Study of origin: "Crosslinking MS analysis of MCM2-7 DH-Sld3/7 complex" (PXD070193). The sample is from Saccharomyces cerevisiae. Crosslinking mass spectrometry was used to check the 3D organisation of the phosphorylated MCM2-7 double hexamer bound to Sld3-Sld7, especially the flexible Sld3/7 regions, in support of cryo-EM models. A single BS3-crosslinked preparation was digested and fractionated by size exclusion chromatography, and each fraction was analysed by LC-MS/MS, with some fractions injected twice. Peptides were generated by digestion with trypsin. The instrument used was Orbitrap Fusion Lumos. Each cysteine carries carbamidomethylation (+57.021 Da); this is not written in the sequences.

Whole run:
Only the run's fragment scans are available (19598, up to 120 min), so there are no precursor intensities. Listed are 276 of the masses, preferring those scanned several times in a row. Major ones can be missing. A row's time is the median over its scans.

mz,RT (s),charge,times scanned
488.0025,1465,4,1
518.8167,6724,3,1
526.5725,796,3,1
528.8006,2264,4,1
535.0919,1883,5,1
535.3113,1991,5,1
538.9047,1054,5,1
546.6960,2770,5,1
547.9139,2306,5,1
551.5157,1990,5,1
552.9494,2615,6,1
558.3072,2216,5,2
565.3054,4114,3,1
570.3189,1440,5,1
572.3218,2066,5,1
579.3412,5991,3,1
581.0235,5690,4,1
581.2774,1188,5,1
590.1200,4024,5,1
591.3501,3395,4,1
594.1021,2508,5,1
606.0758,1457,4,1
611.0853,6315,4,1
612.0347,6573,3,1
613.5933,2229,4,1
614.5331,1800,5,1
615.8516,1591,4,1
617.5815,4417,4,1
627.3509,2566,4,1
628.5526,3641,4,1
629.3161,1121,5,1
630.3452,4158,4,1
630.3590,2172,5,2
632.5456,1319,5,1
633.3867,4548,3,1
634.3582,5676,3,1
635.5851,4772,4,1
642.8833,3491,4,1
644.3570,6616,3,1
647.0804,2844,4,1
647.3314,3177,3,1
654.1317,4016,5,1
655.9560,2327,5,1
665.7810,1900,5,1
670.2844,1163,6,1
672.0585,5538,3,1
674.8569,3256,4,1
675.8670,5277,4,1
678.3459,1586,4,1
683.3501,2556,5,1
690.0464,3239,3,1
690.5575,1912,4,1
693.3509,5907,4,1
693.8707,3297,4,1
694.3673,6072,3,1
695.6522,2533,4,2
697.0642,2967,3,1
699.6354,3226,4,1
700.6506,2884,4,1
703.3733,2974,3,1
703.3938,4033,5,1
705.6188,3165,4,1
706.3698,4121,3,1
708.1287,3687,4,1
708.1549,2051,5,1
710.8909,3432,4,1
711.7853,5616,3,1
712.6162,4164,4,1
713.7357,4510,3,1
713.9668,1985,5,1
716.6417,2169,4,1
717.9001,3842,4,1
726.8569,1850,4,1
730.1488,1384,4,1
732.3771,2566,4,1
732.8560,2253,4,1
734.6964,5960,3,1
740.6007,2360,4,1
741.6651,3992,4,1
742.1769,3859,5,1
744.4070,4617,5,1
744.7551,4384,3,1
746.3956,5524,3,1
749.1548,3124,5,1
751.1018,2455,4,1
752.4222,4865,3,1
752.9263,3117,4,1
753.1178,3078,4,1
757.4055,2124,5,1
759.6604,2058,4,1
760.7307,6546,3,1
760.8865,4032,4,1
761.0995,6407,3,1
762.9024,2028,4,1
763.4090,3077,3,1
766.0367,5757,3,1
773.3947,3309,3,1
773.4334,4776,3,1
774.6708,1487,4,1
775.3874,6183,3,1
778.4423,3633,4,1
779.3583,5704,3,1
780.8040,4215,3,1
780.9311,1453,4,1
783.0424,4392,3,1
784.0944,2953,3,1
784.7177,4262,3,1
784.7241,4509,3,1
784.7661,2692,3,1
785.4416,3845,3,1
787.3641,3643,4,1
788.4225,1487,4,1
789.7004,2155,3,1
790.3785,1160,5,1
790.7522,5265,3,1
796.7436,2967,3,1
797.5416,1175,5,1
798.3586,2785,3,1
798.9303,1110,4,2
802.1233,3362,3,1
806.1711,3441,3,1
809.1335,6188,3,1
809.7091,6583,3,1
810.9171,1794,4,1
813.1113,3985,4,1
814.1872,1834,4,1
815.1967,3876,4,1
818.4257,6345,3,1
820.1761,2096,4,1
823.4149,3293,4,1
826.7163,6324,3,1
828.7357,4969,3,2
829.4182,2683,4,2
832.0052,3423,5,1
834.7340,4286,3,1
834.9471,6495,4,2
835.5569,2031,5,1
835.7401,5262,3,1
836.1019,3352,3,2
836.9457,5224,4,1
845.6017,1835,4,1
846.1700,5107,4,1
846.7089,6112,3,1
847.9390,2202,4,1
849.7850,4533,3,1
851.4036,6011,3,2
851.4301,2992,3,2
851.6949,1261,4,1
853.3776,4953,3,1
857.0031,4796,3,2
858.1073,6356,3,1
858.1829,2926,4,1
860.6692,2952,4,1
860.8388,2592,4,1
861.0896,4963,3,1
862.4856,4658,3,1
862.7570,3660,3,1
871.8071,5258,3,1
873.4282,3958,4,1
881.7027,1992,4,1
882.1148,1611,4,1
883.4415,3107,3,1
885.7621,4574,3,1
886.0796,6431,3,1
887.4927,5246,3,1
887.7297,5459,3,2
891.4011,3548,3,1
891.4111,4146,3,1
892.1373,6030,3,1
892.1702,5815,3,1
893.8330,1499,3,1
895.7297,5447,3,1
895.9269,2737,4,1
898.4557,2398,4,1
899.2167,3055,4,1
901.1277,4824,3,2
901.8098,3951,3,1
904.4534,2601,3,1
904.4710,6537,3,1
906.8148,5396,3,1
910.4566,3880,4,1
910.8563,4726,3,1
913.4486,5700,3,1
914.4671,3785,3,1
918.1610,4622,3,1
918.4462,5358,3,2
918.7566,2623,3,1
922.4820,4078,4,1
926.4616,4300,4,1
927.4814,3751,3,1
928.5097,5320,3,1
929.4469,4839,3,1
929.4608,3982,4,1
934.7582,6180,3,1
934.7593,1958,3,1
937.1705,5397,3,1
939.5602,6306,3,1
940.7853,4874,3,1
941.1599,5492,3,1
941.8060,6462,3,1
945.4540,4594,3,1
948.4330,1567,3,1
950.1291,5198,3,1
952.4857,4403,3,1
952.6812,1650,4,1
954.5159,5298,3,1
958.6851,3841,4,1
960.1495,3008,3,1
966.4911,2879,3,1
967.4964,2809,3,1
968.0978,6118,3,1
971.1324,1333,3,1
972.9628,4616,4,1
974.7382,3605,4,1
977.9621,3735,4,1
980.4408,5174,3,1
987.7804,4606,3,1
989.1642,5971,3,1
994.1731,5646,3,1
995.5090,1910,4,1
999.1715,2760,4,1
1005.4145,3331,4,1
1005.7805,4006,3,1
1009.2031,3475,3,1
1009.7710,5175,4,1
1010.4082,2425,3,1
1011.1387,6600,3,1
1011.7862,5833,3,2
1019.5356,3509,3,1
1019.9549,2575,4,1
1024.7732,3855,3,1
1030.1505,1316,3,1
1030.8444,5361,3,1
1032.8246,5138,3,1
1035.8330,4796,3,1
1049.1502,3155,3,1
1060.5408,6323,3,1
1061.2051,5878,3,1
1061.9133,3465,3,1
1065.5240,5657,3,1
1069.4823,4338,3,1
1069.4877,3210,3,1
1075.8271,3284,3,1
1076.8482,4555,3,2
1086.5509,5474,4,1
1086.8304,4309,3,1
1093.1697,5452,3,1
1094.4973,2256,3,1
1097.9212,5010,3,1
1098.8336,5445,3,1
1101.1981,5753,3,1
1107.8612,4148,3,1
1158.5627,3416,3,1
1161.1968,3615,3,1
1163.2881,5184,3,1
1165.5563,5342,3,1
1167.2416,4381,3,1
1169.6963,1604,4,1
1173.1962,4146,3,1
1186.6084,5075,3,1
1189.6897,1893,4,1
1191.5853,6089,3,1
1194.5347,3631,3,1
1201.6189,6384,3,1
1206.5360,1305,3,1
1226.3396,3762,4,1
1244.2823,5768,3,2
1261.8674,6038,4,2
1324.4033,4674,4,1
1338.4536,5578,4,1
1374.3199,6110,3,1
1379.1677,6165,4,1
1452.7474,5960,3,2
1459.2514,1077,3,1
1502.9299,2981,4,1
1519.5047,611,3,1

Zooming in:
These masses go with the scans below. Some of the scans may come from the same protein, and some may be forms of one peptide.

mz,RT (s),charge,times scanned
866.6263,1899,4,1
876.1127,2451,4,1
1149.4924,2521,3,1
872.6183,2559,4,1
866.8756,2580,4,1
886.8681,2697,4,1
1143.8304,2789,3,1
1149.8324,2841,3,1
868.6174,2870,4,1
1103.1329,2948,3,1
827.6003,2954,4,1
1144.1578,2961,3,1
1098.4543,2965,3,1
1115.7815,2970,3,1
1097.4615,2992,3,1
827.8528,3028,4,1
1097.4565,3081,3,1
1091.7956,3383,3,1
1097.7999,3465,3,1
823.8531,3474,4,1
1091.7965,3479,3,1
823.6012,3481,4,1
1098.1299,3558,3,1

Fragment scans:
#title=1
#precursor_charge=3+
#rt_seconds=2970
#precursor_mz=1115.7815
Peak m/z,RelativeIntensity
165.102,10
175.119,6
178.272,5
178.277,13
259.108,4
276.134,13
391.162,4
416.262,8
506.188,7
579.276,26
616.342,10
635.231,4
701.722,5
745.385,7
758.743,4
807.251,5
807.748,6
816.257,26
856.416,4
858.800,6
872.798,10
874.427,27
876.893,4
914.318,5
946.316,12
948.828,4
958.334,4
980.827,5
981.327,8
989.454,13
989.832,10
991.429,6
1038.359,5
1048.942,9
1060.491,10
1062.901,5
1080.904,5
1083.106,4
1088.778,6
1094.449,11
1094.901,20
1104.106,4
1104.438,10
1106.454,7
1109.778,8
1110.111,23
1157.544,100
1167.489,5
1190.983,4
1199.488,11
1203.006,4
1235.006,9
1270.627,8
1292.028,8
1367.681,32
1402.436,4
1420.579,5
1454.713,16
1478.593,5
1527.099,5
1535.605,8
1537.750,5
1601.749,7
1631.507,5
Fragment annotation: 175.119 [y1]; 259.108 [b2-NH3]; 276.134 [b2]; 391.162 [b3]; 416.262 [y3]; 506.188 [b4]; 579.276 [y10++]; 616.342 [y5]; 635.231 [b5]; 745.385 [y6]; 856.416 [y7-H2O]; 874.427 [y7]; 989.454 [y8]; 1060.491 [y9]; 1094.449 [precursor-CH4SO+++]; 1106.454 [y19++]; 1109.778 [precursor-H2O+++]; 1110.111 [precursor-NH3+++]; 1157.544 [y10]; 1167.489 [y21-CH4SO++]; 1190.983 [y21-NH3++]; 1199.488 [y21++]; 1203.006 [y22-CH4SO++]; 1235.006 [y22++]; 1270.627 [y11]; 1292.028 [y23++]; 1367.681 [y12]; 1402.436 [b12]; 1420.579 [y25++]; 1454.713 [y13]; 1527.099 [y27-NH3++]; 1535.605 [y27++]; 1537.750 [y14-CH4SO]; 1601.749 [y14]; 1631.507 [b14]
Call: FQDDEQNAGEDDNDIM[Oxidation]SPLPADEEAELQR + a calcium ion in place of two protons (+37.947 Da) (site open)
Estimated confidence: 90%
Close rivals: n/a

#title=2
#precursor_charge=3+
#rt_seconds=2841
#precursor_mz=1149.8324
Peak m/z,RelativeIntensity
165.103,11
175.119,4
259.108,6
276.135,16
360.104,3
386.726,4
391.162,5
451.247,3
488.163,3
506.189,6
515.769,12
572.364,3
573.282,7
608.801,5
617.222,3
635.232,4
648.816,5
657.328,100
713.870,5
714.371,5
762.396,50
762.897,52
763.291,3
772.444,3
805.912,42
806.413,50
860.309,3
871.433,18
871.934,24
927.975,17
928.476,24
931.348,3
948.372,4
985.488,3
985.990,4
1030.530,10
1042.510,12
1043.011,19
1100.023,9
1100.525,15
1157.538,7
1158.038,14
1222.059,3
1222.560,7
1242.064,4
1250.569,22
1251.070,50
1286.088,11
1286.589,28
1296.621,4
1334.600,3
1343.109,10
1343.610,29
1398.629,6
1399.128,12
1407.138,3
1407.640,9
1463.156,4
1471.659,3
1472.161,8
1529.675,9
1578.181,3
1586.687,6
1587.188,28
Against scan 1, the neutral mass is about 102.15 Da heavier. Recurring here: that scan's b2, b3, b4, b5 and y1. Moved by the same mass, divided by the ion's charge: that scan's y19++ to 1157.538 (y20++ here), y21++ to 1250.569 (y22++ here), y22++ to 1286.088 (y23++ here), y23++ to 1343.109 (y24++ here), y25++ to 1471.659 (y26++ here).
Fragment annotation: 175.119 [y1]; 259.108 [b2-NH3]; 276.135 [b2]; 360.104 [int(DDE)]; 386.726 [y6++]; 391.162 [b3]; 451.247 [y7++]; 488.163 [int(QDDE)]; 506.189 [b4]; 515.769 [y8++]; 572.364 [y4]; 573.282 [y9++]; 608.801 [y10++]; 617.222 [b5-H2O]; 635.232 [b5]; 648.816 [y11-NH3++]; 657.328 [y11++]; 713.870 [y12++]; 714.371 [y12++ isotope]; 762.396 [y13++]; 762.897 [y13++ isotope]; 763.291 [b6]; 772.444 [y6]; 805.912 [y14++]; 806.413 [y14++ isotope]; 860.309 [b7-NH3]; 871.433 [y15++]; 871.934 [y15++ isotope]; 927.975 [y16++]; 928.476 [y16++ isotope]; 931.348 [b8-NH3]; 948.372 [b8]; 985.488 [y17++]; 985.990 [y17++ isotope]; 1030.530 [y8]; 1042.510 [y18++]; 1043.011 [y18++ isotope]; 1100.023 [y19++]; 1100.525 [y19++ isotope]; 1157.538 [y20++]; 1158.038 [y20++ isotope]; 1222.059 [y21++]; 1222.560 [y21++ isotope]; 1242.064 [y22-NH3++]; 1250.569 [y22++]; 1251.070 [y22++ isotope]; 1286.088 [y23++]; 1286.589 [y23++ isotope]; 1296.621 [y11-NH3]; 1334.600 [y24-NH3++]; 1343.109 [y24++]; 1343.610 [y24++ isotope]; 1398.629 [y25-NH3++]; 1399.128 [y25-NH3++ isotope]; 1407.138 [y25++]; 1407.640 [y25++ isotope]; 1463.156 [y26-NH3++]; 1471.659 [y26++]; 1472.161 [y26++ isotope]; 1578.181 [y28-NH3++]; 1586.687 [y28++]
Call: FQDDEQNAGEDDNDIMSPLPADEEAELQRR
Estimated confidence: 99%
Close rivals: n/a

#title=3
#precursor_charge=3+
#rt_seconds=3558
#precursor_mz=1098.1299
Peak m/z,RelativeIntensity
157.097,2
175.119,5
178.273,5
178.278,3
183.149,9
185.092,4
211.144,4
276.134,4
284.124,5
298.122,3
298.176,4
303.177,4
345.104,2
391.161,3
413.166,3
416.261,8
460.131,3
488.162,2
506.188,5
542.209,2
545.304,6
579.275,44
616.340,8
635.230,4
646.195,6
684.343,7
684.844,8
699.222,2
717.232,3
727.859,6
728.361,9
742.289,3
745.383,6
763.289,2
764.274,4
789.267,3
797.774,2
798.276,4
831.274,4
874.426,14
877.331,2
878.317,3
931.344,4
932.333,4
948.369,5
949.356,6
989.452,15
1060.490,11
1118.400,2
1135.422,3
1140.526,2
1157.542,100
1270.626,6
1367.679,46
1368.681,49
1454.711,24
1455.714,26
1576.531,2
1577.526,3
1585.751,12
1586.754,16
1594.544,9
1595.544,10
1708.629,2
Against scan 2, this peptide measures about 155.11 Da lighter. The peaks in common include scan 2's b2, b3, b4, b5, b6 and y1.
Fragment annotation: 157.097 [int(SP-CO)]; 175.119 [y1]; 183.149 [int(PL-CO)]; 185.092 [int(SP)]; 211.144 [int(PL)]; 276.134 [b2]; 284.124 [int(PAD)]; 298.176 [int(SPL)]; 303.177 [y2]; 345.104 [int(DDN)]; 391.161 [b3]; 413.166 [int(PADE)]; 416.261 [y3]; 460.131 [int(DDND)]; 488.162 [int(QDDE)]; 506.188 [b4]; 542.209 [int(PADEE)]; 545.304 [y4]; 579.275 [y10++]; 616.340 [y5]; 635.230 [b5]; 684.343 [y12++]; 684.844 [y12++ isotope]; 727.859 [y13++]; 728.361 [y6-NH3]; 745.383 [y6]; 763.289 [b6]; 874.426 [y7]; 878.317 [b7]; 931.344 [b8-H2O]; 932.333 [b8-NH3]; 949.356 [b8]; 989.452 [y8]; 1060.490 [y9]; 1118.400 [b10-NH3]; 1135.422 [b10]; 1140.526 [y10-NH3]; 1157.542 [y10]; 1270.626 [y11]; 1367.679 [y12]; 1368.681 [y12 isotope]; 1454.711 [y13]; 1455.714 [y13 isotope]; 1576.531 [b14-H2O]; 1577.526 [b14-NH3]; 1585.751 [y14]; 1586.754 [y14 isotope]; 1594.544 [b14]; 1595.544 [b14 isotope]
Call: FQDDEQN[Deamidated]AGEDDNDIMSPLPADEEAELQR
Estimated confidence: 55%
Close rivals: FQDDEQ[Deamidated]NAGEDDNDIMSPLPADEEAELQR (40%)
The fragments leave the site open.

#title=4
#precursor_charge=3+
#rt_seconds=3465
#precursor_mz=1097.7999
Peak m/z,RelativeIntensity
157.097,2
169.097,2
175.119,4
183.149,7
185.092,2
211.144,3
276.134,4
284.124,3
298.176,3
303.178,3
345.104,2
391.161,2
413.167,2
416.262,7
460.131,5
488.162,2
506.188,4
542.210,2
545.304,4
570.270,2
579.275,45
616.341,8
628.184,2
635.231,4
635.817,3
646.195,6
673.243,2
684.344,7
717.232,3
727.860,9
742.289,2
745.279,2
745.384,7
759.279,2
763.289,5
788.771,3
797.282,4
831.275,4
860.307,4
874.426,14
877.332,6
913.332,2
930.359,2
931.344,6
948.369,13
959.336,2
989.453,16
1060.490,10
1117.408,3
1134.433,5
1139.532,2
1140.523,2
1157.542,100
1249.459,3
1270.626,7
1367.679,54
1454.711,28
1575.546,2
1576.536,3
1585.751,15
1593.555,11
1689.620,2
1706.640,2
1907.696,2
Against scan 2, this peptide measures about 156.10 Da lighter. Shared peaks include scan 2's b2, b3, b4, b5, b6, b8 and y1. Shifted by that mass, divided by the ion's charge: that scan's y4 to 416.262 (y3 here), y6 to 616.341 (y5 here), y8 to 874.426 (y7 here), y11++ to 579.275 (y10++ here), y12++ to 635.817 (y11++ here).
Fragment annotation: 157.097 [int(SP-CO)]; 169.097 [int(PA)]; 175.119 [y1]; 183.149 [int(PL-CO)]; 185.092 [int(SP)]; 211.144 [int(PL)]; 276.134 [b2]; 284.124 [int(PAD)]; 298.176 [int(SPL)]; 303.178 [y2]; 345.104 [int(DDN)]; 391.161 [b3]; 413.167 [int(PADE)]; 416.262 [y3]; 460.131 [int(DDND)]; 488.162 [int(QDDE)]; 506.188 [b4]; 542.210 [int(PADEE)]; 545.304 [y4]; 570.270 [y10-H2O++]; 579.275 [y10++]; 616.341 [y5]; 635.231 [b5]; 635.817 [y11++]; 684.344 [y12++]; 727.860 [y13++]; 745.279 [b6-H2O]; 745.384 [y6]; 763.289 [b6]; 860.307 [b7-NH3]; 874.426 [y7]; 877.332 [b7]; 930.359 [b8-H2O]; 931.344 [b8-NH3]; 948.369 [b8]; 989.453 [y8]; 1060.490 [y9]; 1117.408 [b10-NH3]; 1134.433 [b10]; 1139.532 [y10-H2O]; 1140.523 [y10-NH3]; 1157.542 [y10]; 1249.459 [b11]; 1270.626 [y11]; 1367.679 [y12]; 1454.711 [y13]; 1575.546 [b14-H2O]; 1576.536 [b14-NH3]; 1585.751 [y14]; 1593.555 [b14]; 1689.620 [b15-NH3]; 1706.640 [b15]; 1907.696 [b17-NH3]
Call: FQDDEQNAGEDDNDIMSPLPADEEAELQR
Estimated confidence: 99%
Close rivals: n/a

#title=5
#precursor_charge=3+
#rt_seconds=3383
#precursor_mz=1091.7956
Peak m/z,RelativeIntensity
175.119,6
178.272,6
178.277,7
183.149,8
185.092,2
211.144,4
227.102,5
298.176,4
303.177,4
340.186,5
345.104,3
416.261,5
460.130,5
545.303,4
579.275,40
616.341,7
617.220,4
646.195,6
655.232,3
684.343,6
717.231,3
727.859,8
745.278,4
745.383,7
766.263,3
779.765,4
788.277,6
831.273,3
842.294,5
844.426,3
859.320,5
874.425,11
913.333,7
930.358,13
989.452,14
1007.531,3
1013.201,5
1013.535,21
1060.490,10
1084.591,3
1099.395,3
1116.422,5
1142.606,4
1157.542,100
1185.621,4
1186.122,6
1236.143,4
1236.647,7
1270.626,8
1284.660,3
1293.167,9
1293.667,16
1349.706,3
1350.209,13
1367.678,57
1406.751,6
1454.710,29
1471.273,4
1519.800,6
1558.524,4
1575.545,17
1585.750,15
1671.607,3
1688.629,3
Fragment annotation: 175.119 [y1]; 183.149 [int(PL-CO)]; 185.092 [int(SP)]; 211.144 [int(PL)]; 298.176 [int(SPL)]; 303.177 [y2]; 345.104 [int(DDN)]; 416.261 [y3]; 460.130 [int(DDND)]; 545.303 [y4]; 579.275 [y10++]; 616.341 [y5]; 617.220 [b5]; 684.343 [y12++]; 727.859 [y13++]; 745.278 [b6]; 745.383 [y6]; 842.294 [b7-NH3]; 859.320 [b7]; 874.425 [y7]; 913.333 [b8-NH3]; 930.358 [b8]; 989.452 [y8]; 1060.490 [y9]; 1099.395 [b10-NH3]; 1116.422 [b10]; 1157.542 [y10]; 1270.626 [y11]; 1367.678 [y12]; 1454.710 [y13]; 1558.524 [b14-NH3]; 1575.545 [b14]; 1585.750 [y14]; 1671.607 [b15-NH3]; 1688.629 [b15]
Call: FQD[Dehydrated]DEQNAGEDDNDIMSPLPADEEAELQR
Estimated confidence: 35%
Close rivals: FQDD[Dehydrated]EQNAGEDDNDIMSPLPADEEAELQR (35%); FQDDE[Dehydrated]QNAGEDDNDIMSPLPADEEAELQR (20%)
The fragments leave the site open.

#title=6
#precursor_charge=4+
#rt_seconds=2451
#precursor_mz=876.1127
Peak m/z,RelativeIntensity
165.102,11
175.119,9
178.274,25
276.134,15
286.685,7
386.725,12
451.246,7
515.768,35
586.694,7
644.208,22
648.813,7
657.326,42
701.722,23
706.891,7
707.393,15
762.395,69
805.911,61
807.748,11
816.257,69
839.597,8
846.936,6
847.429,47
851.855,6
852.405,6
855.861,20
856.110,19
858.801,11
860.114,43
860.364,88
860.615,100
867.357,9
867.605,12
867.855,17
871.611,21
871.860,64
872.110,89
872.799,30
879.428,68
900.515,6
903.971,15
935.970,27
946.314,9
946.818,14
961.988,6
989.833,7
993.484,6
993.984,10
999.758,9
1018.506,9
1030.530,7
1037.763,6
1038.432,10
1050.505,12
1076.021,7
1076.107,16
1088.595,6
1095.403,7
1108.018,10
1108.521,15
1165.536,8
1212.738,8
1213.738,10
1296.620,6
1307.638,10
Against scan 1, this peptide measures about 156.10 Da heavier. Shared peaks include that scan's b2 and y1. Moved by the same mass, divided by the ion's charge: scan 1's y7 to 1030.530 (y8 here), y10++ to 657.326 (y11++ here).
Fragment annotation: 175.119 [y1]; 276.134 [b2]; 286.685 [y4++]; 386.725 [y6++]; 451.246 [y7++]; 515.768 [y8++]; 648.813 [y11-NH3++]; 657.326 [y11++]; 762.395 [y13++]; 805.911 [y14++]; 847.429 [y15-CH4SO++]; 860.114 [precursor-CH4SO++++]; 860.364 [precursor-CH4SO++++ isotope]; 860.615 [precursor-CH4SO++++ 2nd isotope]; 871.611 [precursor-H2O++++]; 871.860 [precursor-NH3++++]; 872.110 [precursor-NH3++++ isotope]; 879.428 [y15++]; 903.971 [y16-CH4SO++]; 935.970 [y16++]; 993.484 [y17++]; 993.984 [y17++ isotope]; 1018.506 [y18-CH4SO++]; 1030.530 [y8]; 1037.763 [y27+++]; 1050.505 [y18++]; 1076.021 [y19-CH4SO++]; 1076.107 [y28+++]; 1108.018 [y19++]; 1108.521 [y19++ isotope]; 1165.536 [y20++]; 1296.620 [y11-NH3]
Call: FQDDEQNAGEDDNDIM[Oxidation]SPLPADEEAELQRR + a calcium ion in place of two protons (+37.947 Da) (site open)
Estimated confidence: 90%
Close rivals: n/a

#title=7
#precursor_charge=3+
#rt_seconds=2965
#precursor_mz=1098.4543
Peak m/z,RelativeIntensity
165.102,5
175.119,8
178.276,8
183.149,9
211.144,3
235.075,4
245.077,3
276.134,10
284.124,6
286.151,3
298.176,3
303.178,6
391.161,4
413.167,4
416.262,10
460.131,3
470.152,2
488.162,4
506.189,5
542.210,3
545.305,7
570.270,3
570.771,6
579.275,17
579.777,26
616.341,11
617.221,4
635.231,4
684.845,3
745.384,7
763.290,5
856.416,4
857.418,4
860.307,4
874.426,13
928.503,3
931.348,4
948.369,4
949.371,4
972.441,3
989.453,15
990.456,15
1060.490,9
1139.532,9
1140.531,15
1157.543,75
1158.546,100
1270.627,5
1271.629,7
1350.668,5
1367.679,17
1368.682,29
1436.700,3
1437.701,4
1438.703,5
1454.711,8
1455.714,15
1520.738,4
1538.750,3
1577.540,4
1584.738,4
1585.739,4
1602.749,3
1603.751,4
Fragment annotation: 175.119 [y1]; 183.149 [int(PL-CO)]; 211.144 [int(PL)]; 245.077 [int(DE)]; 276.134 [b2]; 284.124 [int(PAD)]; 286.151 [y2-NH3]; 298.176 [int(SPL)]; 303.178 [y2]; 391.161 [b3]; 413.167 [int(PADE)]; 416.262 [y3]; 488.162 [int(QDDE)]; 506.189 [b4]; 542.210 [int(PADEE)]; 545.305 [y4]; 570.270 [y10-H2O++]; 570.771 [y10-H2O++ isotope]; 579.275 [y10++]; 579.777 [y10++ isotope]; 616.341 [y5]; 617.221 [b5-H2O]; 635.231 [b5]; 745.384 [y6]; 763.290 [b6]; 856.416 [y7-H2O]; 857.418 [y7-H2O isotope]; 860.307 [b7-NH3]; 874.426 [y7]; 931.348 [b8-NH3]; 948.369 [b8]; 949.371 [b8 isotope]; 989.453 [y8]; 990.456 [y8 isotope]; 1060.490 [y9]; 1139.532 [y10-H2O]; 1140.531 [y10-H2O isotope]; 1157.543 [y10]; 1158.546 [y10 isotope]; 1270.627 [y11]; 1271.629 [y11 isotope]; 1367.679 [y12]; 1368.682 [y12 isotope]; 1436.700 [y13-H2O]; 1437.701 [y13-H2O isotope]; 1438.703 [y13-H2O 2nd isotope]; 1454.711 [y13]; 1455.714 [y13 isotope]
Call: FQDDEQNAGEDDN[Deamidated]DIMSPLPADEEAELQR as its M+1 isotope
Estimated confidence: 15%
Close rivals: FQDDEQN[Deamidated]AGEDDN[Deamidated]DIMSPLPADEEAELQR (15%)
Deamidation and a 13C precursor both add about 1 Da.

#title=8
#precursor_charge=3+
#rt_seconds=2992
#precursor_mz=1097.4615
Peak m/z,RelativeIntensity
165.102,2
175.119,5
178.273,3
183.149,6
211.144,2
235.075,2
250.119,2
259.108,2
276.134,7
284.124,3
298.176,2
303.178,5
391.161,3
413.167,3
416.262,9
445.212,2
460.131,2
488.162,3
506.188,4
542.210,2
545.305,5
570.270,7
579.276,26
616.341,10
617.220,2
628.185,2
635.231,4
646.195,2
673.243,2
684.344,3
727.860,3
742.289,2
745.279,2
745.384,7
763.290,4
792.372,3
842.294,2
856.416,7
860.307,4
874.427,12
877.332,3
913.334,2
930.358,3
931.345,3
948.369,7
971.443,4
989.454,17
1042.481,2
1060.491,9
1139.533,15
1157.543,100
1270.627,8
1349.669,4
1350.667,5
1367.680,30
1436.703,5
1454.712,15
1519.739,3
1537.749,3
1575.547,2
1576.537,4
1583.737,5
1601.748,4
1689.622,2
Fragment annotation: -
Call: unassigned

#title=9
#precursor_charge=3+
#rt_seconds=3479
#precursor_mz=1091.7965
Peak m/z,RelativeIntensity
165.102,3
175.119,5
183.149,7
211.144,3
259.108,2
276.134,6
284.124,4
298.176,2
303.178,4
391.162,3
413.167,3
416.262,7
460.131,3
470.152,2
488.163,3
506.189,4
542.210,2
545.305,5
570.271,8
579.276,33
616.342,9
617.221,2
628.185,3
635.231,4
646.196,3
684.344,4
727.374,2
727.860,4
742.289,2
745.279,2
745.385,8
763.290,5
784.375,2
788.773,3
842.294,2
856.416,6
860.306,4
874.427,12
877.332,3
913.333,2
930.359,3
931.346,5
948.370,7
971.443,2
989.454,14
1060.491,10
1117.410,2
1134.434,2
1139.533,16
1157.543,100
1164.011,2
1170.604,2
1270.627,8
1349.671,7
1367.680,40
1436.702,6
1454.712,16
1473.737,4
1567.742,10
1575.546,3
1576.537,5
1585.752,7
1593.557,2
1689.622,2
Fragment annotation: -
Call: no peptide assigned

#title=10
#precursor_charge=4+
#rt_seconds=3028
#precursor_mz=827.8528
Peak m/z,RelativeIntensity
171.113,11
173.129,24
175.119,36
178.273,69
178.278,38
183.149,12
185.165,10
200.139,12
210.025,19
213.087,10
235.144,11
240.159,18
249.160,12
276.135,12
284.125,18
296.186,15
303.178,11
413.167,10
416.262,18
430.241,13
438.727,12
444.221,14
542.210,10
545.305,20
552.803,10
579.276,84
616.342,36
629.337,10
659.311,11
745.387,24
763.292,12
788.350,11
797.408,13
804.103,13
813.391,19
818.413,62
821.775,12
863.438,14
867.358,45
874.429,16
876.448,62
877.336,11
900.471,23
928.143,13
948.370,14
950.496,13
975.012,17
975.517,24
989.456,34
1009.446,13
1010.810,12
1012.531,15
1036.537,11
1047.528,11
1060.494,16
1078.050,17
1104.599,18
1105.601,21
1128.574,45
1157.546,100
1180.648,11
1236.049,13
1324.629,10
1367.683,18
Fragment annotation: 175.119 [y1]; 276.135 [b2]; 284.125 [int(PAD)]; 303.178 [y2]; 413.167 [int(PADE)]; 416.262 [y3]; 542.210 [int(PADEE)]; 545.305 [y4]; 579.276 [y10++]; 616.342 [y5]; 745.387 [y6]; 763.292 [b6]; 874.429 [y7]; 877.336 [b7]; 948.370 [b8]; 989.456 [y8]; 1060.494 [y9]; 1157.546 [y10]; 1367.683 [y12]
Call: FQDDEQNAGEDDNDIM[Oxidation]SPLPADEEAELQR as its M+1 isotope
Estimated confidence: 98%
Close rivals: n/a

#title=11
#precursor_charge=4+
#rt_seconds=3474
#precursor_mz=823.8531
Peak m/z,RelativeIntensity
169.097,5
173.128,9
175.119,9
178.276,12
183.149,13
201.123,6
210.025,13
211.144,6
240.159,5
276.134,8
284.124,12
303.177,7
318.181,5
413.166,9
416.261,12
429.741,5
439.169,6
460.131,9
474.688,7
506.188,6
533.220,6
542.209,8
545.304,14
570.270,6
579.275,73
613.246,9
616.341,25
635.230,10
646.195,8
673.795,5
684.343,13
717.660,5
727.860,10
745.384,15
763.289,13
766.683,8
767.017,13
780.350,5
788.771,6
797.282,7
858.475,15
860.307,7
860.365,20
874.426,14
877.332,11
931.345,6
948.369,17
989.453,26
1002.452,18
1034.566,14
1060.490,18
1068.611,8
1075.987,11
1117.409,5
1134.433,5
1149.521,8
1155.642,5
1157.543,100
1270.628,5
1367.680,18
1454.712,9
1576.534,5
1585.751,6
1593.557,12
Fragment annotation: 169.097 [int(PA)]; 175.119 [y1]; 183.149 [int(PL-CO)]; 211.144 [int(PL)]; 276.134 [b2]; 284.124 [int(PAD)]; 303.177 [y2]; 413.166 [int(PADE)]; 416.261 [y3]; 460.131 [int(DDND)]; 506.188 [b4]; 542.209 [int(PADEE)]; 545.304 [y4]; 570.270 [y10-H2O++]; 579.275 [y10++]; 613.246 [int(PADEEA)]; 616.341 [y5]; 635.230 [b5]; 684.343 [y12++]; 727.860 [y13++]; 745.384 [y6]; 763.289 [b6]; 860.307 [b7-NH3]; 874.426 [y7]; 877.332 [b7]; 931.345 [b8-NH3]; 948.369 [b8]; 989.453 [y8]; 1060.490 [y9]; 1117.409 [b10-NH3]; 1134.433 [b10]; 1157.543 [y10]; 1270.628 [y11]; 1367.680 [y12]; 1454.712 [y13]; 1576.534 [b14-NH3]; 1585.751 [y14]; 1593.557 [b14]
Call: FQDDEQNAGEDDNDIMSPLPADEEAELQR as its M+1 isotope
Estimated confidence: 99%
Close rivals: n/a

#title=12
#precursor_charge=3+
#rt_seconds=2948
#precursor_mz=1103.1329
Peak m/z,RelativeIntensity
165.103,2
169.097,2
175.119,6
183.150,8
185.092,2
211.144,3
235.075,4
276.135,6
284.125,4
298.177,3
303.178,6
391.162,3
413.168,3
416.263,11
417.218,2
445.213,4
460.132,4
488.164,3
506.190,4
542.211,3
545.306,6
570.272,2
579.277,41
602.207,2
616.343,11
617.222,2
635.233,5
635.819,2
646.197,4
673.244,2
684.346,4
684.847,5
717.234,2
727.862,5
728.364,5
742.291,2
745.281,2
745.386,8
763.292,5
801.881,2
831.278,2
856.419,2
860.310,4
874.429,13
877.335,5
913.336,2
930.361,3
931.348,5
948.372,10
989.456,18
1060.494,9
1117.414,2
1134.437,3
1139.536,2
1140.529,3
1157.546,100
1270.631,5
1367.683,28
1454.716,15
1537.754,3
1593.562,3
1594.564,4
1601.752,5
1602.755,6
Relative to scan 4, this peptide measures about 16.00 Da heavier. The peaks in common include scan 4's y10, y10++, y11, y11++, y12, y12++, y13 and y13++. Moved by the same mass: that scan's y14 to 1601.752.
Fragment annotation: 169.097 [int(PA)]; 175.119 [y1]; 183.150 [int(PL-CO)]; 185.092 [int(SP)]; 211.144 [int(PL)]; 235.075 [int(M[Oxidation]S)]; 276.135 [b2]; 284.125 [int(PAD)]; 298.177 [int(SPL)]; 303.178 [y2]; 391.162 [b3]; 413.168 [int(PADE)]; 416.263 [y3]; 445.213 [int(IM[Oxidation]SP)]; 460.132 [int(DDND)]; 488.164 [int(QDDE)]; 506.190 [b4]; 542.211 [int(PADEE)]; 545.306 [y4]; 570.272 [y10-H2O++]; 579.277 [y10++]; 616.343 [y5]; 617.222 [b5-H2O]; 635.233 [b5]; 635.819 [y11++]; 684.346 [y12++]; 684.847 [y12++ isotope]; 727.862 [y13++]; 728.364 [y6-NH3]; 745.281 [b6-H2O]; 745.386 [y6]; 763.292 [b6]; 856.419 [y7-H2O]; 860.310 [b7-NH3]; 874.429 [y7]; 877.335 [b7]; 930.361 [b8-H2O]; 931.348 [b8-NH3]; 948.372 [b8]; 989.456 [y8]; 1060.494 [y9]; 1117.414 [b10-NH3]; 1134.437 [b10]; 1139.536 [y10-H2O]; 1140.529 [y10-NH3]; 1157.546 [y10]; 1270.631 [y11]; 1367.683 [y12]; 1454.716 [y13]; 1537.754 [y14-CH4SO]; 1593.562 [b14]; 1594.564 [b14 isotope]; 1601.752 [y14]; 1602.755 [y14 isotope]
Call: FQDDEQNAGEDDNDIM[Oxidation]SPLPADEEAELQR
Estimated confidence: 99%
Close rivals: n/a

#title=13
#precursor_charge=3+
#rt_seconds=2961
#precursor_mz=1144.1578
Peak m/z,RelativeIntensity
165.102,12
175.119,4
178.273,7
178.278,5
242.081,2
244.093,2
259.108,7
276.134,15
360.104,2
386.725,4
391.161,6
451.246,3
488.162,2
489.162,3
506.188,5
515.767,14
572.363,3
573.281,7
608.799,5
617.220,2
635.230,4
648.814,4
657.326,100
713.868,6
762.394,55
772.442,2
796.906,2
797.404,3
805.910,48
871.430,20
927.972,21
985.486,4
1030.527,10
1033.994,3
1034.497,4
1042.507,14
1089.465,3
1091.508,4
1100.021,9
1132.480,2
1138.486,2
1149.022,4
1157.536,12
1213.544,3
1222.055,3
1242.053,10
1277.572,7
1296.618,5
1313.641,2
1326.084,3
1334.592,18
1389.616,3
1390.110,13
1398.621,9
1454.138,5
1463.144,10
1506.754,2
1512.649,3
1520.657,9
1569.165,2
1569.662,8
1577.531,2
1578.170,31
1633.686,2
Fragment annotation: -
Call: none found

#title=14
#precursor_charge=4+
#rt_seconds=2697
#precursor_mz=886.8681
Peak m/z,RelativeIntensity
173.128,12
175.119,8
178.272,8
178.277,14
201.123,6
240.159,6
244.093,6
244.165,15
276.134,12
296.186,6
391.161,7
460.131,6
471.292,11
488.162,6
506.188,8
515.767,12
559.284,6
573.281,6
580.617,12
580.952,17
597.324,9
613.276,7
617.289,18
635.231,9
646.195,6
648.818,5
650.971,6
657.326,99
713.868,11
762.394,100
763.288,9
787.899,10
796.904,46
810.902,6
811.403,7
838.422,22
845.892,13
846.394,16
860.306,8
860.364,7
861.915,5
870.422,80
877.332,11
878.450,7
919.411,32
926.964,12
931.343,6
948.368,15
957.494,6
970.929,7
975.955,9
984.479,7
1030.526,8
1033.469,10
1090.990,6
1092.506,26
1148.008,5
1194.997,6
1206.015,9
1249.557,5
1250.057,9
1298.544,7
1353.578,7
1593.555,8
Fragment annotation: 175.119 [y1]; 244.093 [int(QD)]; 276.134 [b2]; 391.161 [b3]; 460.131 [int(DDND)]; 488.162 [int(QDDE)]; 506.188 [b4]; 515.767 [y8++]; 573.281 [y9++]; 613.276 [y15+++]; 635.231 [b5]; 648.818 [y11-NH3++]; 650.971 [y16+++]; 657.326 [y11++]; 713.868 [y12++]; 762.394 [y13++]; 763.288 [b6]; 796.904 [y14-H3PO4++]; 845.892 [y14++]; 846.394 [y14++ isotope]; 860.306 [b7-NH3]; 870.422 [y15-H3PO4++]; 877.332 [b7]; 919.411 [y15++]; 926.964 [y16-H3PO4++]; 931.343 [b8-NH3]; 948.368 [b8]; 975.955 [y16++]; 984.479 [y17-H3PO4++]; 1030.526 [y8]; 1033.469 [y17++]; 1148.008 [y19++]; 1249.557 [y22-H3PO4++]; 1250.057 [y22-H3PO4++ isotope]; 1298.544 [y22++]; 1593.555 [b14]
Call: FQDDEQNAGEDDNDIM[Oxidation]S[Phospho]PLPADEEAELQRR as its M+1 isotope
Estimated confidence: 99%
Close rivals: n/a

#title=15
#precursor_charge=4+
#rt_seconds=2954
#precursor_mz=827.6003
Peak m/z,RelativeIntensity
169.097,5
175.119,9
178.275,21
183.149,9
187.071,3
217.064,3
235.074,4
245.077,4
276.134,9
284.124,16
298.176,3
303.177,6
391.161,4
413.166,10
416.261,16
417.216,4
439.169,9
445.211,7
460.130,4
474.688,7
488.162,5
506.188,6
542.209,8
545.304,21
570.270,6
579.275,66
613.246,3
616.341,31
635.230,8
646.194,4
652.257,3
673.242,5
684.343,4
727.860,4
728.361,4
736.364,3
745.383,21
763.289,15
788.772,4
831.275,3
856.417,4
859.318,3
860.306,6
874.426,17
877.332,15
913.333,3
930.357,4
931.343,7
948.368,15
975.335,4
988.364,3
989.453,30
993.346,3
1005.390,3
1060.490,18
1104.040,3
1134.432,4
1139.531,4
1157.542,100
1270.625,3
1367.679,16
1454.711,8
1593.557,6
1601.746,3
Same neutral mass as scan 12, at another charge and at about the same time. The peaks in common include that scan's y10, y10++, y11, y12, y12++, y13, y13++ and y14.
Fragment annotation: 169.097 [int(PA)]; 175.119 [y1]; 187.071 [int(GE)]; 217.064 [int(M[Oxidation]S-H2O)]; 235.074 [int(M[Oxidation]S)]; 245.077 [int(DE)]; 276.134 [b2]; 284.124 [int(PAD)]; 298.176 [int(SPL)]; 303.177 [y2]; 391.161 [b3]; 413.166 [int(PADE)]; 416.261 [y3]; 445.211 [int(IM[Oxidation]SP)]; 460.130 [int(DDND)]; 488.162 [int(QDDE)]; 506.188 [b4]; 542.209 [int(PADEE)]; 545.304 [y4]; 570.270 [y10-H2O++]; 579.275 [y10++]; 613.246 [int(PADEEA)]; 616.341 [y5]; 635.230 [b5]; 684.343 [y12++]; 727.860 [y13++]; 728.361 [y6-NH3]; 745.383 [y6]; 763.289 [b6]; 856.417 [y7-H2O]; 859.318 [b7-H2O]; 860.306 [b7-NH3]; 874.426 [y7]; 877.332 [b7]; 930.357 [b8-H2O]; 931.343 [b8-NH3]; 948.368 [b8]; 988.364 [b9-NH3]; 989.453 [y8]; 1005.390 [b9]; 1060.490 [y9]; 1134.432 [b10]; 1139.531 [y10-H2O]; 1157.542 [y10]; 1270.625 [y11]; 1367.679 [y12]; 1454.711 [y13]; 1593.557 [b14]; 1601.746 [y14]
Call: FQDDEQNAGEDDNDIM[Oxidation]SPLPADEEAELQR
Estimated confidence: 99%
Close rivals: n/a

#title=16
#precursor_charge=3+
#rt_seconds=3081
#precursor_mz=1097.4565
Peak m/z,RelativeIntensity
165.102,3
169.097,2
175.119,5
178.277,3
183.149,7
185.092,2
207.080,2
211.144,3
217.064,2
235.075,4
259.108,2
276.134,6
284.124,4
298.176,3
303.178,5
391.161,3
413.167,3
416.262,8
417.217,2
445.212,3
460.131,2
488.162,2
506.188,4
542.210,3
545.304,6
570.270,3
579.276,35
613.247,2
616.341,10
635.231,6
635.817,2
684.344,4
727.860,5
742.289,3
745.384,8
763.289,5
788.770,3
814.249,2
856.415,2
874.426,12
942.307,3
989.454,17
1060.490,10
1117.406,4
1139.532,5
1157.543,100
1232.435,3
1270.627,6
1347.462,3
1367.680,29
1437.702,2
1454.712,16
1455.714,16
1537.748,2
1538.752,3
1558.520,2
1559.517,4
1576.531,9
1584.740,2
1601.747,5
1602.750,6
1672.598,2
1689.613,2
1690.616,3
Against scan 15, this peptide measures about 17.02 Da lighter. Shared peaks include that scan's y10, y10++, y11, y12, y12++, y13, y13++ and y14. Shifted by that mass: scan 15's b10 to 1117.406, b14 to 1576.531.
Fragment annotation: 169.097 [int(PA)]; 175.119 [y1]; 183.149 [int(PL-CO)]; 185.092 [int(SP)]; 207.080 [int(M[Oxidation]S-CO)]; 211.144 [int(PL)]; 217.064 [int(M[Oxidation]S-H2O)]; 235.075 [int(M[Oxidation]S)]; 259.108 [b2-NH3]; 276.134 [b2]; 284.124 [int(PAD)]; 298.176 [int(SPL)]; 303.178 [y2]; 391.161 [b3]; 413.167 [int(PADE)]; 416.262 [y3]; 445.212 [int(IM[Oxidation]SP)]; 460.131 [int(DDND)]; 488.162 [int(QDDE)]; 506.188 [b4]; 542.210 [int(PADEE)]; 545.304 [y4]; 570.270 [y10-H2O++]; 579.276 [y10++]; 613.247 [int(PADEEA)]; 616.341 [y5]; 635.231 [b5]; 635.817 [y11++]; 684.344 [y12++]; 727.860 [y13++]; 745.384 [y6]; 763.289 [b6]; 856.415 [y7-H2O]; 874.426 [y7]; 989.454 [y8]; 1060.490 [y9]; 1117.406 [b10]; 1139.532 [y10-H2O]; 1157.543 [y10]; 1232.435 [b11]; 1270.627 [y11]; 1347.462 [b12]; 1367.680 [y12]; 1454.712 [y13]; 1455.714 [y13 isotope]; 1537.748 [y14-CH4SO]; 1538.752 [y14-CH4SO isotope]; 1558.520 [b14-H2O]; 1559.517 [b14-NH3]; 1576.531 [b14]; 1601.747 [y14]; 1602.750 [y14 isotope]; 1672.598 [b15-NH3]; 1689.613 [b15]; 1690.616 [b15 isotope]
Call: FQDDEQN[Ammonia-loss]AGEDDNDIM[Oxidation]SPLPADEEAELQR
Estimated confidence: 70%
Close rivals: n/a

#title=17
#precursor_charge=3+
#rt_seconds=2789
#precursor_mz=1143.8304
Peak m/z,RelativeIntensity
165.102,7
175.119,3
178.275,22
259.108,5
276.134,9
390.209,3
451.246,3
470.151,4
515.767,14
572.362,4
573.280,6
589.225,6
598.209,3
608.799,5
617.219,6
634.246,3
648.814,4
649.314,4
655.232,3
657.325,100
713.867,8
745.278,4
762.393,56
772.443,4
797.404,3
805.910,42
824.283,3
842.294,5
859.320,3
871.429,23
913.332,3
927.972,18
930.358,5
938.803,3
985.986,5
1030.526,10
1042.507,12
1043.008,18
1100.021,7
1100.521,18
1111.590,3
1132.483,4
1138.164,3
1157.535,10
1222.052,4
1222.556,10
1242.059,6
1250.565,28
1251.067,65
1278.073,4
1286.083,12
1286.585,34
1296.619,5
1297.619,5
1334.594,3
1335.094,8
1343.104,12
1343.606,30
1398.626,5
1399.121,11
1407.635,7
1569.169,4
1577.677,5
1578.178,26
Fragment annotation: 175.119 [y1]; 259.108 [b2-NH3]; 276.134 [b2]; 451.246 [y7++]; 470.151 [int(QD[Dehydrated]DE)]; 515.767 [y8++]; 572.362 [y4]; 573.280 [y9++]; 589.225 [a5]; 608.799 [y10++]; 617.219 [b5]; 648.814 [y11-NH3++]; 649.314 [y11-NH3++ isotope]; 657.325 [y11++]; 713.867 [y12++]; 745.278 [b6]; 762.393 [y13++]; 772.443 [y6]; 797.404 [y14-NH3++]; 805.910 [y14++]; 842.294 [b7-NH3]; 859.320 [b7]; 871.429 [y15++]; 913.332 [b8-NH3]; 927.972 [y16++]; 930.358 [b8]; 1030.526 [y8]; 1042.507 [y18++]; 1043.008 [y18++ isotope]; 1100.021 [y19++]; 1138.164 [precursor-NH3+++]; 1157.535 [y20++]; 1222.052 [y21++]; 1222.556 [y21++ isotope]; 1242.059 [y22-NH3++]; 1250.565 [y22++]; 1251.067 [y22++ isotope]; 1286.083 [y23++]; 1286.585 [y23++ isotope]; 1296.619 [y11-NH3]; 1297.619 [y11-NH3 isotope]; 1334.594 [y24-NH3++]; 1335.094 [y24-NH3++ isotope]; 1343.104 [y24++]; 1343.606 [y24++ isotope]; 1398.626 [y25-NH3++]; 1399.121 [y25-NH3++ isotope]; 1569.169 [y28-NH3++]; 1577.677 [y28++]
Call: FQD[Dehydrated]DEQNAGEDDNDIMSPLPADEEAELQRR
Estimated confidence: 35%
Close rivals: FQDD[Dehydrated]EQNAGEDDNDIMSPLPADEEAELQRR (35%); FQDDE[Dehydrated]QNAGEDDNDIMSPLPADEEAELQRR (20%)
The fragments leave the site open.

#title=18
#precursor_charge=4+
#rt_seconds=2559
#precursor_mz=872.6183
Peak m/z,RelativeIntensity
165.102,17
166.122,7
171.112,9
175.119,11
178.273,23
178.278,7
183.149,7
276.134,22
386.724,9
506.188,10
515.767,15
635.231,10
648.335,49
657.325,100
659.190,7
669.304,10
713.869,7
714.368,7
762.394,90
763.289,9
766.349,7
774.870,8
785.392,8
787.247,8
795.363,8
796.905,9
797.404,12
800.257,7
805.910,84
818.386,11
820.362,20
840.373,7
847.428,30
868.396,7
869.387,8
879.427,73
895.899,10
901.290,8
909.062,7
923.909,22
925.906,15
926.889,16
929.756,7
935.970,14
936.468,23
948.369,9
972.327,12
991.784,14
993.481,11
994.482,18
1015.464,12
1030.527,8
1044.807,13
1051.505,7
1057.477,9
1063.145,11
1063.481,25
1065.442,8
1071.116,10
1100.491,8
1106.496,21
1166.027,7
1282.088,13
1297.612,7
Relative to scan 6, this peptide measures about 13.98 Da lighter. Shared peaks include scan 6's y8, y8++, y11++, y13++, y14++, y15++, y16++ and y17++.
Fragment annotation: 175.119 [y1]; 276.134 [b2]; 386.724 [y6++]; 506.188 [b4]; 515.767 [y8++]; 657.325 [y11++]; 659.190 [b5]; 713.869 [y12++]; 714.368 [y12++ isotope]; 762.394 [y13++]; 787.247 [b6]; 796.905 [y14-H2O++]; 797.404 [y14-NH3++]; 805.910 [y14++]; 847.428 [y15-CH4SO++]; 879.427 [y15++]; 901.290 [b7]; 935.970 [y16++]; 936.468 [y16++ isotope]; 972.327 [b8]; 993.481 [y17++]; 1030.527 [y8]
Call: FQDDEQNAGEDDNDIM[Oxidation]SPLPADEEAELQRR with an aluminium ion in place of three protons (+23.958 Da); the site is not settled
Estimated confidence: 90%
Close rivals: n/a

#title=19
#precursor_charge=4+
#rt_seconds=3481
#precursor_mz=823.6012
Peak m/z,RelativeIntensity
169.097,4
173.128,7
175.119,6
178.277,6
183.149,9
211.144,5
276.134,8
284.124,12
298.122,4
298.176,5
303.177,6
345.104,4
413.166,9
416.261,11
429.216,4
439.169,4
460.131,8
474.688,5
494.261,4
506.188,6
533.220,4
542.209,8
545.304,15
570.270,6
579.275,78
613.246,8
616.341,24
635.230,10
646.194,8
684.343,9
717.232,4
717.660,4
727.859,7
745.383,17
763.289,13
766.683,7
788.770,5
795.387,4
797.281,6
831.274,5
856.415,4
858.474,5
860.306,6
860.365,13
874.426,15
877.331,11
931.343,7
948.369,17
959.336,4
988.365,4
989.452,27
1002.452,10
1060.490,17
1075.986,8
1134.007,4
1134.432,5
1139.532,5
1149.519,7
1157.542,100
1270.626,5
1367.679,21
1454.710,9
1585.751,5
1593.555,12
The same neutral mass as scan 4, in a different charge state and at about the same time. Recurring here: scan 4's y10, y10++, y11, y12, y12++, y13, y13++ and y14.
Fragment annotation: 169.097 [int(PA)]; 175.119 [y1]; 183.149 [int(PL-CO)]; 211.144 [int(PL)]; 276.134 [b2]; 284.124 [int(PAD)]; 298.176 [int(SPL)]; 303.177 [y2]; 345.104 [int(DDN)]; 413.166 [int(PADE)]; 416.261 [y3]; 429.216 [int(IMSP)]; 460.131 [int(DDND)]; 494.261 [int(PLPAD)]; 506.188 [b4]; 542.209 [int(PADEE)]; 545.304 [y4]; 570.270 [y10-H2O++]; 579.275 [y10++]; 613.246 [int(PADEEA)]; 616.341 [y5]; 635.230 [b5]; 684.343 [y12++]; 727.859 [y13++]; 745.383 [y6]; 763.289 [b6]; 856.415 [y7-H2O]; 860.306 [b7-NH3]; 874.426 [y7]; 877.331 [b7]; 931.343 [b8-NH3]; 948.369 [b8]; 988.365 [b9-NH3]; 989.452 [y8]; 1060.490 [y9]; 1134.432 [b10]; 1139.532 [y10-H2O]; 1157.542 [y10]; 1270.626 [y11]; 1367.679 [y12]; 1454.710 [y13]; 1585.751 [y14]; 1593.555 [b14]
Call: FQDDEQNAGEDDNDIMSPLPADEEAELQR
Estimated confidence: 99%
Close rivals: n/a

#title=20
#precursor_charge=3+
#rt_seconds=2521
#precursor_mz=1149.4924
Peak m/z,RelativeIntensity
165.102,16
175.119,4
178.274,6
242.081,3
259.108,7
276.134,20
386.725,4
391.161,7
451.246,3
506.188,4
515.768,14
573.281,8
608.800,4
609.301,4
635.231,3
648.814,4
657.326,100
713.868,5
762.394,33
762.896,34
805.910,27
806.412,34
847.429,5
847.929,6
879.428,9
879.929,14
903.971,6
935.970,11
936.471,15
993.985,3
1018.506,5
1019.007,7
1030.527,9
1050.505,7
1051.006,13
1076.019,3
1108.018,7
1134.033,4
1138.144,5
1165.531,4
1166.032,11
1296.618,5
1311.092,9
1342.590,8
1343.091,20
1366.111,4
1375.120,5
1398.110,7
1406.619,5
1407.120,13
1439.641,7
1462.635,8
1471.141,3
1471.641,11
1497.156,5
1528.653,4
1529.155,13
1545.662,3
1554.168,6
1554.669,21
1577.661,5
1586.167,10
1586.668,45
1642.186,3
Against scan 2, this peptide measures about 1.02 Da lighter. Shared peaks include that scan's y8, y8++, y9++, y10++, y11++, y12++, y13++ and y14++. Moved by the same mass, divided by the ion's charge: scan 2's y24++ to 1342.590, y25++ to 1406.619, y26++ to 1471.141, y28++ to 1586.167.
Fragment annotation: 175.119 [y1]; 259.108 [b2-NH3]; 276.134 [b2]; 386.725 [y6++]; 391.161 [b3]; 451.246 [y7++]; 506.188 [b4]; 515.768 [y8++]; 573.281 [y9++]; 608.800 [y10++]; 609.301 [y10++ isotope]; 635.231 [b5]; 648.814 [y11-NH3++]; 657.326 [y11++]; 713.868 [y12++]; 762.394 [y13++]; 762.896 [y13++ isotope]; 805.910 [y14++]; 806.412 [y14++ isotope]; 847.429 [y15-CH4SO++]; 847.929 [y15-CH4SO++ isotope]; 879.428 [y15++]; 879.929 [y15++ isotope]; 903.971 [y16-CH4SO++]; 935.970 [y16++]; 936.471 [y16++ isotope]; 1018.506 [y18-CH4SO++]; 1019.007 [y18-CH4SO++ isotope]; 1030.527 [y8]; 1050.505 [y18++]; 1051.006 [y18++ isotope]; 1076.019 [y19-CH4SO++]; 1108.018 [y19++]; 1165.531 [y20++]; 1166.032 [y20++ isotope]; 1296.618 [y11-NH3]; 1342.590 [y24++]; 1343.091 [y24++ isotope]; 1398.110 [y25-NH3++]; 1406.619 [y25++]; 1407.120 [y25++ isotope]; 1462.635 [y26-NH3++]; 1471.141 [y26++]; 1528.653 [y27++]; 1554.168 [y28-CH4SO++]; 1577.661 [y28-NH3++]; 1586.167 [y28++]
Call: FQDDEQN[Ammonia-loss]AGEDDNDIM[Oxidation]SPLPADEEAELQRR
Estimated confidence: 70%
Close rivals: n/a

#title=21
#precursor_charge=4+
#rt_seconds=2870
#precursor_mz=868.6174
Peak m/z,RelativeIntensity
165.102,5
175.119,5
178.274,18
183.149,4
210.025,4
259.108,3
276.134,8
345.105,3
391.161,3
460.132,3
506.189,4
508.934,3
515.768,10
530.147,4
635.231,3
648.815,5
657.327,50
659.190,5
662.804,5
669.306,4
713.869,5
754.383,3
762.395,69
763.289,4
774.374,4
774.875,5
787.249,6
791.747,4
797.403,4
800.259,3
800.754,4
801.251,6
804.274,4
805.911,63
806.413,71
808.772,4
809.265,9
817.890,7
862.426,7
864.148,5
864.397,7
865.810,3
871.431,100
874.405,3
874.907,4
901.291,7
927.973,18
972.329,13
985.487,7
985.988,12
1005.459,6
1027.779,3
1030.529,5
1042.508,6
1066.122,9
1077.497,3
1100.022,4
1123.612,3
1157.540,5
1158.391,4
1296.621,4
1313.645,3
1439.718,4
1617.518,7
Relative to scan 18, this peptide measures about 16.00 Da lighter. The peaks in common include scan 18's b8, y1, y8, y8++, y11++, y12++, y13++ and y14++. Shifted by that mass, divided by the ion's charge: scan 18's y15++ to 871.431, y16++ to 927.973, y17++ to 985.487.
Fragment annotation: 175.119 [y1]; 259.108 [b2-NH3]; 276.134 [b2]; 345.105 [int(DDN)]; 391.161 [b3]; 460.132 [int(DDND)]; 506.189 [b4]; 515.768 [y8++]; 648.815 [y11-NH3++]; 657.327 [y11++]; 659.190 [b5]; 713.869 [y12++]; 762.395 [y13++]; 787.249 [b6]; 797.403 [y14-NH3++]; 805.911 [y14++]; 806.413 [y14++ isotope]; 862.426 [y15-H2O++]; 871.431 [y15++]; 901.291 [b7]; 927.973 [y16++]; 972.329 [b8]; 985.487 [y17++]; 985.988 [y17++ isotope]; 1027.779 [y27+++]; 1030.529 [y8]; 1042.508 [y18++]; 1066.122 [y28+++]; 1100.022 [y19++]; 1157.540 [y20++]; 1158.391 [b10]; 1296.621 [y11-NH3]; 1313.645 [y11]; 1617.518 [b14]
Call: FQDDEQNAGEDDNDIMSPLPADEEAELQRR, carrying an aluminium ion in place of three protons (+23.958 Da) at an undetermined site
Estimated confidence: 90%
Close rivals: n/a

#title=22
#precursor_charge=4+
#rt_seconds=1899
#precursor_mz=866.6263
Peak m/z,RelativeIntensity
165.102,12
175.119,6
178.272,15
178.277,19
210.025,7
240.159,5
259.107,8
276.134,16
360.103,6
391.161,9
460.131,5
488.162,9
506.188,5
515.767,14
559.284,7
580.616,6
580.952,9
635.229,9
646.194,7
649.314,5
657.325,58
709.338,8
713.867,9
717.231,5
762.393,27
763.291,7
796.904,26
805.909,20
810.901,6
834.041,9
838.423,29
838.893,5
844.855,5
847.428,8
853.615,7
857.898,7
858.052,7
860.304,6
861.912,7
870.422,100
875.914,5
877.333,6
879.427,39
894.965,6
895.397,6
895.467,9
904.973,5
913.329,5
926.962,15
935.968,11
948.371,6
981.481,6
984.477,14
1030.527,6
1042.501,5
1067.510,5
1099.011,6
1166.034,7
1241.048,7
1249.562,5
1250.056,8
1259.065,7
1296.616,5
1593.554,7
Relative to scan 2, this peptide measures about 16.00 Da heavier. Recurring here: scan 2's b8, y1, y8, y8++, y11++, y12++, y13++ and y14++. Moved by the same mass, divided by the ion's charge: scan 2's y15++ to 879.427, y16++ to 935.968.
Fragment annotation: 175.119 [y1]; 259.107 [b2-NH3]; 276.134 [b2]; 360.103 [int(DDE)]; 391.161 [b3]; 460.131 [int(DDND)]; 488.162 [int(QDDE)]; 506.188 [b4]; 515.767 [y8++]; 635.229 [b5]; 657.325 [y11++]; 713.867 [y12++]; 762.393 [y13++]; 763.291 [b6]; 796.904 [y14-H2O++]; 805.909 [y14++]; 847.428 [y15-CH4SO++]; 860.304 [b7-NH3]; 870.422 [y15-H2O++]; 877.333 [b7]; 879.427 [y15++]; 926.962 [y16-H2O++]; 935.968 [y16++]; 948.371 [b8]; 984.477 [y17-H2O++]; 1030.527 [y8]; 1099.011 [y19-H2O++]; 1249.562 [y22-H2O++]; 1250.056 [y22-NH3++]; 1296.616 [y11-NH3]; 1593.554 [b14]
Call: FQDDEQNAGEDDNDIM[Oxidation]SPLPADEEAELQRR
Estimated confidence: 99%
Close rivals: n/a

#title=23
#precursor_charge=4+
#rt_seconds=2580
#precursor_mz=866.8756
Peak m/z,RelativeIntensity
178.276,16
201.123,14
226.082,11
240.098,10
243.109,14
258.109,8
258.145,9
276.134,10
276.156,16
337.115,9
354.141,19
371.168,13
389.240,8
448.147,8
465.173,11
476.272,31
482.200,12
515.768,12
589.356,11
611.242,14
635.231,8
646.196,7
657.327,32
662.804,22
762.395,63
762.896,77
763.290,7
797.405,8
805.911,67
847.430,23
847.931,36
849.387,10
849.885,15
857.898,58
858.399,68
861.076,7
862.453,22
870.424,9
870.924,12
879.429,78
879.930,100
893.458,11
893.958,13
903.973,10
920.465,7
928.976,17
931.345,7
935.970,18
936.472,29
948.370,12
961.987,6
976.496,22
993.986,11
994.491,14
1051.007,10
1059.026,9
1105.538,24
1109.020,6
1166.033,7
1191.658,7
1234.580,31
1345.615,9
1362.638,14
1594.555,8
Fragment annotation: 240.098 [int(AGE-H2O)]; 243.109 [int(NAG)]; 258.109 [int(AGE)]; 276.134 [b2]; 371.168 [int(QNAG)]; 515.768 [y8++]; 635.231 [b5]; 657.327 [y11++]; 762.395 [y13++]; 762.896 [y13++ isotope]; 763.290 [b6]; 797.405 [y14-NH3++]; 805.911 [y14++]; 847.430 [y15-CH4SO++]; 847.931 [y15-CH4SO++ isotope]; 870.424 [y15-H2O++]; 870.924 [y15-NH3++]; 879.429 [y15++]; 879.930 [y15++ isotope]; 903.973 [y16-CH4SO++]; 931.345 [b8-NH3]; 935.970 [y16++]; 936.472 [y16++ isotope]; 948.370 [b8]
Call: FQDDEQNAGEDDNDIM[Oxidation]SPLPADEEAELQRR as its M+1 isotope
Estimated confidence: 45%
Close rivals: FQDDEQNAGEDDN[Deamidated]DIM[Oxidation]SPLPADEEAELQRR (40%)
Deamidation and a 13C precursor both add about 1 Da.

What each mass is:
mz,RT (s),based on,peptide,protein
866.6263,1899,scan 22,FQDDEQNAGEDDNDIM[Oxidation]SPLPADEEAELQRR,MCM3
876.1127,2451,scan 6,"FQDDEQNAGEDDNDIM[Oxidation]SPLPADEEAELQRR and a calcium ion in place of two protons (+37.947 Da), position not fixed by the fragments",MCM3
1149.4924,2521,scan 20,FQDDEQN[Ammonia-loss]AGEDDNDIM[Oxidation]SPLPADEEAELQRR (uncertain),"MCM3, if the peptide is right"
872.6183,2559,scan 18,"FQDDEQNAGEDDNDIM[Oxidation]SPLPADEEAELQRR, carrying an aluminium ion in place of three protons (+23.958 Da) at an undetermined site",MCM3
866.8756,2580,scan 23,FQDDEQNAGEDDNDIM[Oxidation]SPLPADEEAELQRR as its M+1 isotope (uncertain),MCM3
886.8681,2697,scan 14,FQDDEQNAGEDDNDIM[Oxidation]S[Phospho]PLPADEEAELQRR as its M+1 isotope,MCM3
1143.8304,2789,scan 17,FQD[Dehydrated]DEQNAGEDDNDIMSPLPADEEAELQRR (site uncertain),MCM3
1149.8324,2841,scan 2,FQDDEQNAGEDDNDIMSPLPADEEAELQRR,MCM3
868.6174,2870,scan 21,"FQDDEQNAGEDDNDIMSPLPADEEAELQRR, carrying an aluminium ion in place of three protons (+23.958 Da) at an undetermined site",MCM3
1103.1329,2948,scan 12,FQDDEQNAGEDDNDIM[Oxidation]SPLPADEEAELQR,MCM3
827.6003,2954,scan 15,FQDDEQNAGEDDNDIM[Oxidation]SPLPADEEAELQR,MCM3
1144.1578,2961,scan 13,no label,-
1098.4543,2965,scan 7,FQDDEQNAGEDDN[Deamidated]DIMSPLPADEEAELQR as its M+1 isotope (only a guess),"MCM3, if the peptide is right"
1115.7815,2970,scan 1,FQDDEQNAGEDDNDIM[Oxidation]SPLPADEEAELQR with a calcium ion in place of two protons (+37.947 Da) (unlocalised),MCM3
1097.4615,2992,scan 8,no label,-
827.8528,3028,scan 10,FQDDEQNAGEDDNDIM[Oxidation]SPLPADEEAELQR as its M+1 isotope,MCM3
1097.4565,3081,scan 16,FQDDEQN[Ammonia-loss]AGEDDNDIM[Oxidation]SPLPADEEAELQR (uncertain),"MCM3, if the peptide is right"
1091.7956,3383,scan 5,FQD[Dehydrated]DEQNAGEDDNDIMSPLPADEEAELQR (site uncertain),MCM3
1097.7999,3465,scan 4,FQDDEQNAGEDDNDIMSPLPADEEAELQR,MCM3
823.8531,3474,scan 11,FQDDEQNAGEDDNDIMSPLPADEEAELQR as its M+1 isotope,MCM3
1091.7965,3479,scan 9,no label,-
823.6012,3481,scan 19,FQDDEQNAGEDDNDIMSPLPADEEAELQR,MCM3
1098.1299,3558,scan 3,FQDDEQN[Deamidated]AGEDDNDIMSPLPADEEAELQR (site uncertain),MCM3

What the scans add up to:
- Scans 1, 2, 3, 4, 5, 6, 10, 11, 12, 14, 15, 17, 18, 19, 21, 22 and 23: 2 peptides of DNA replication licensing factor MCM3 (MCM3, P24279). These scans cover residues 808-837 of its 971 residues. Scans 7, 16 and 20 may belong here too.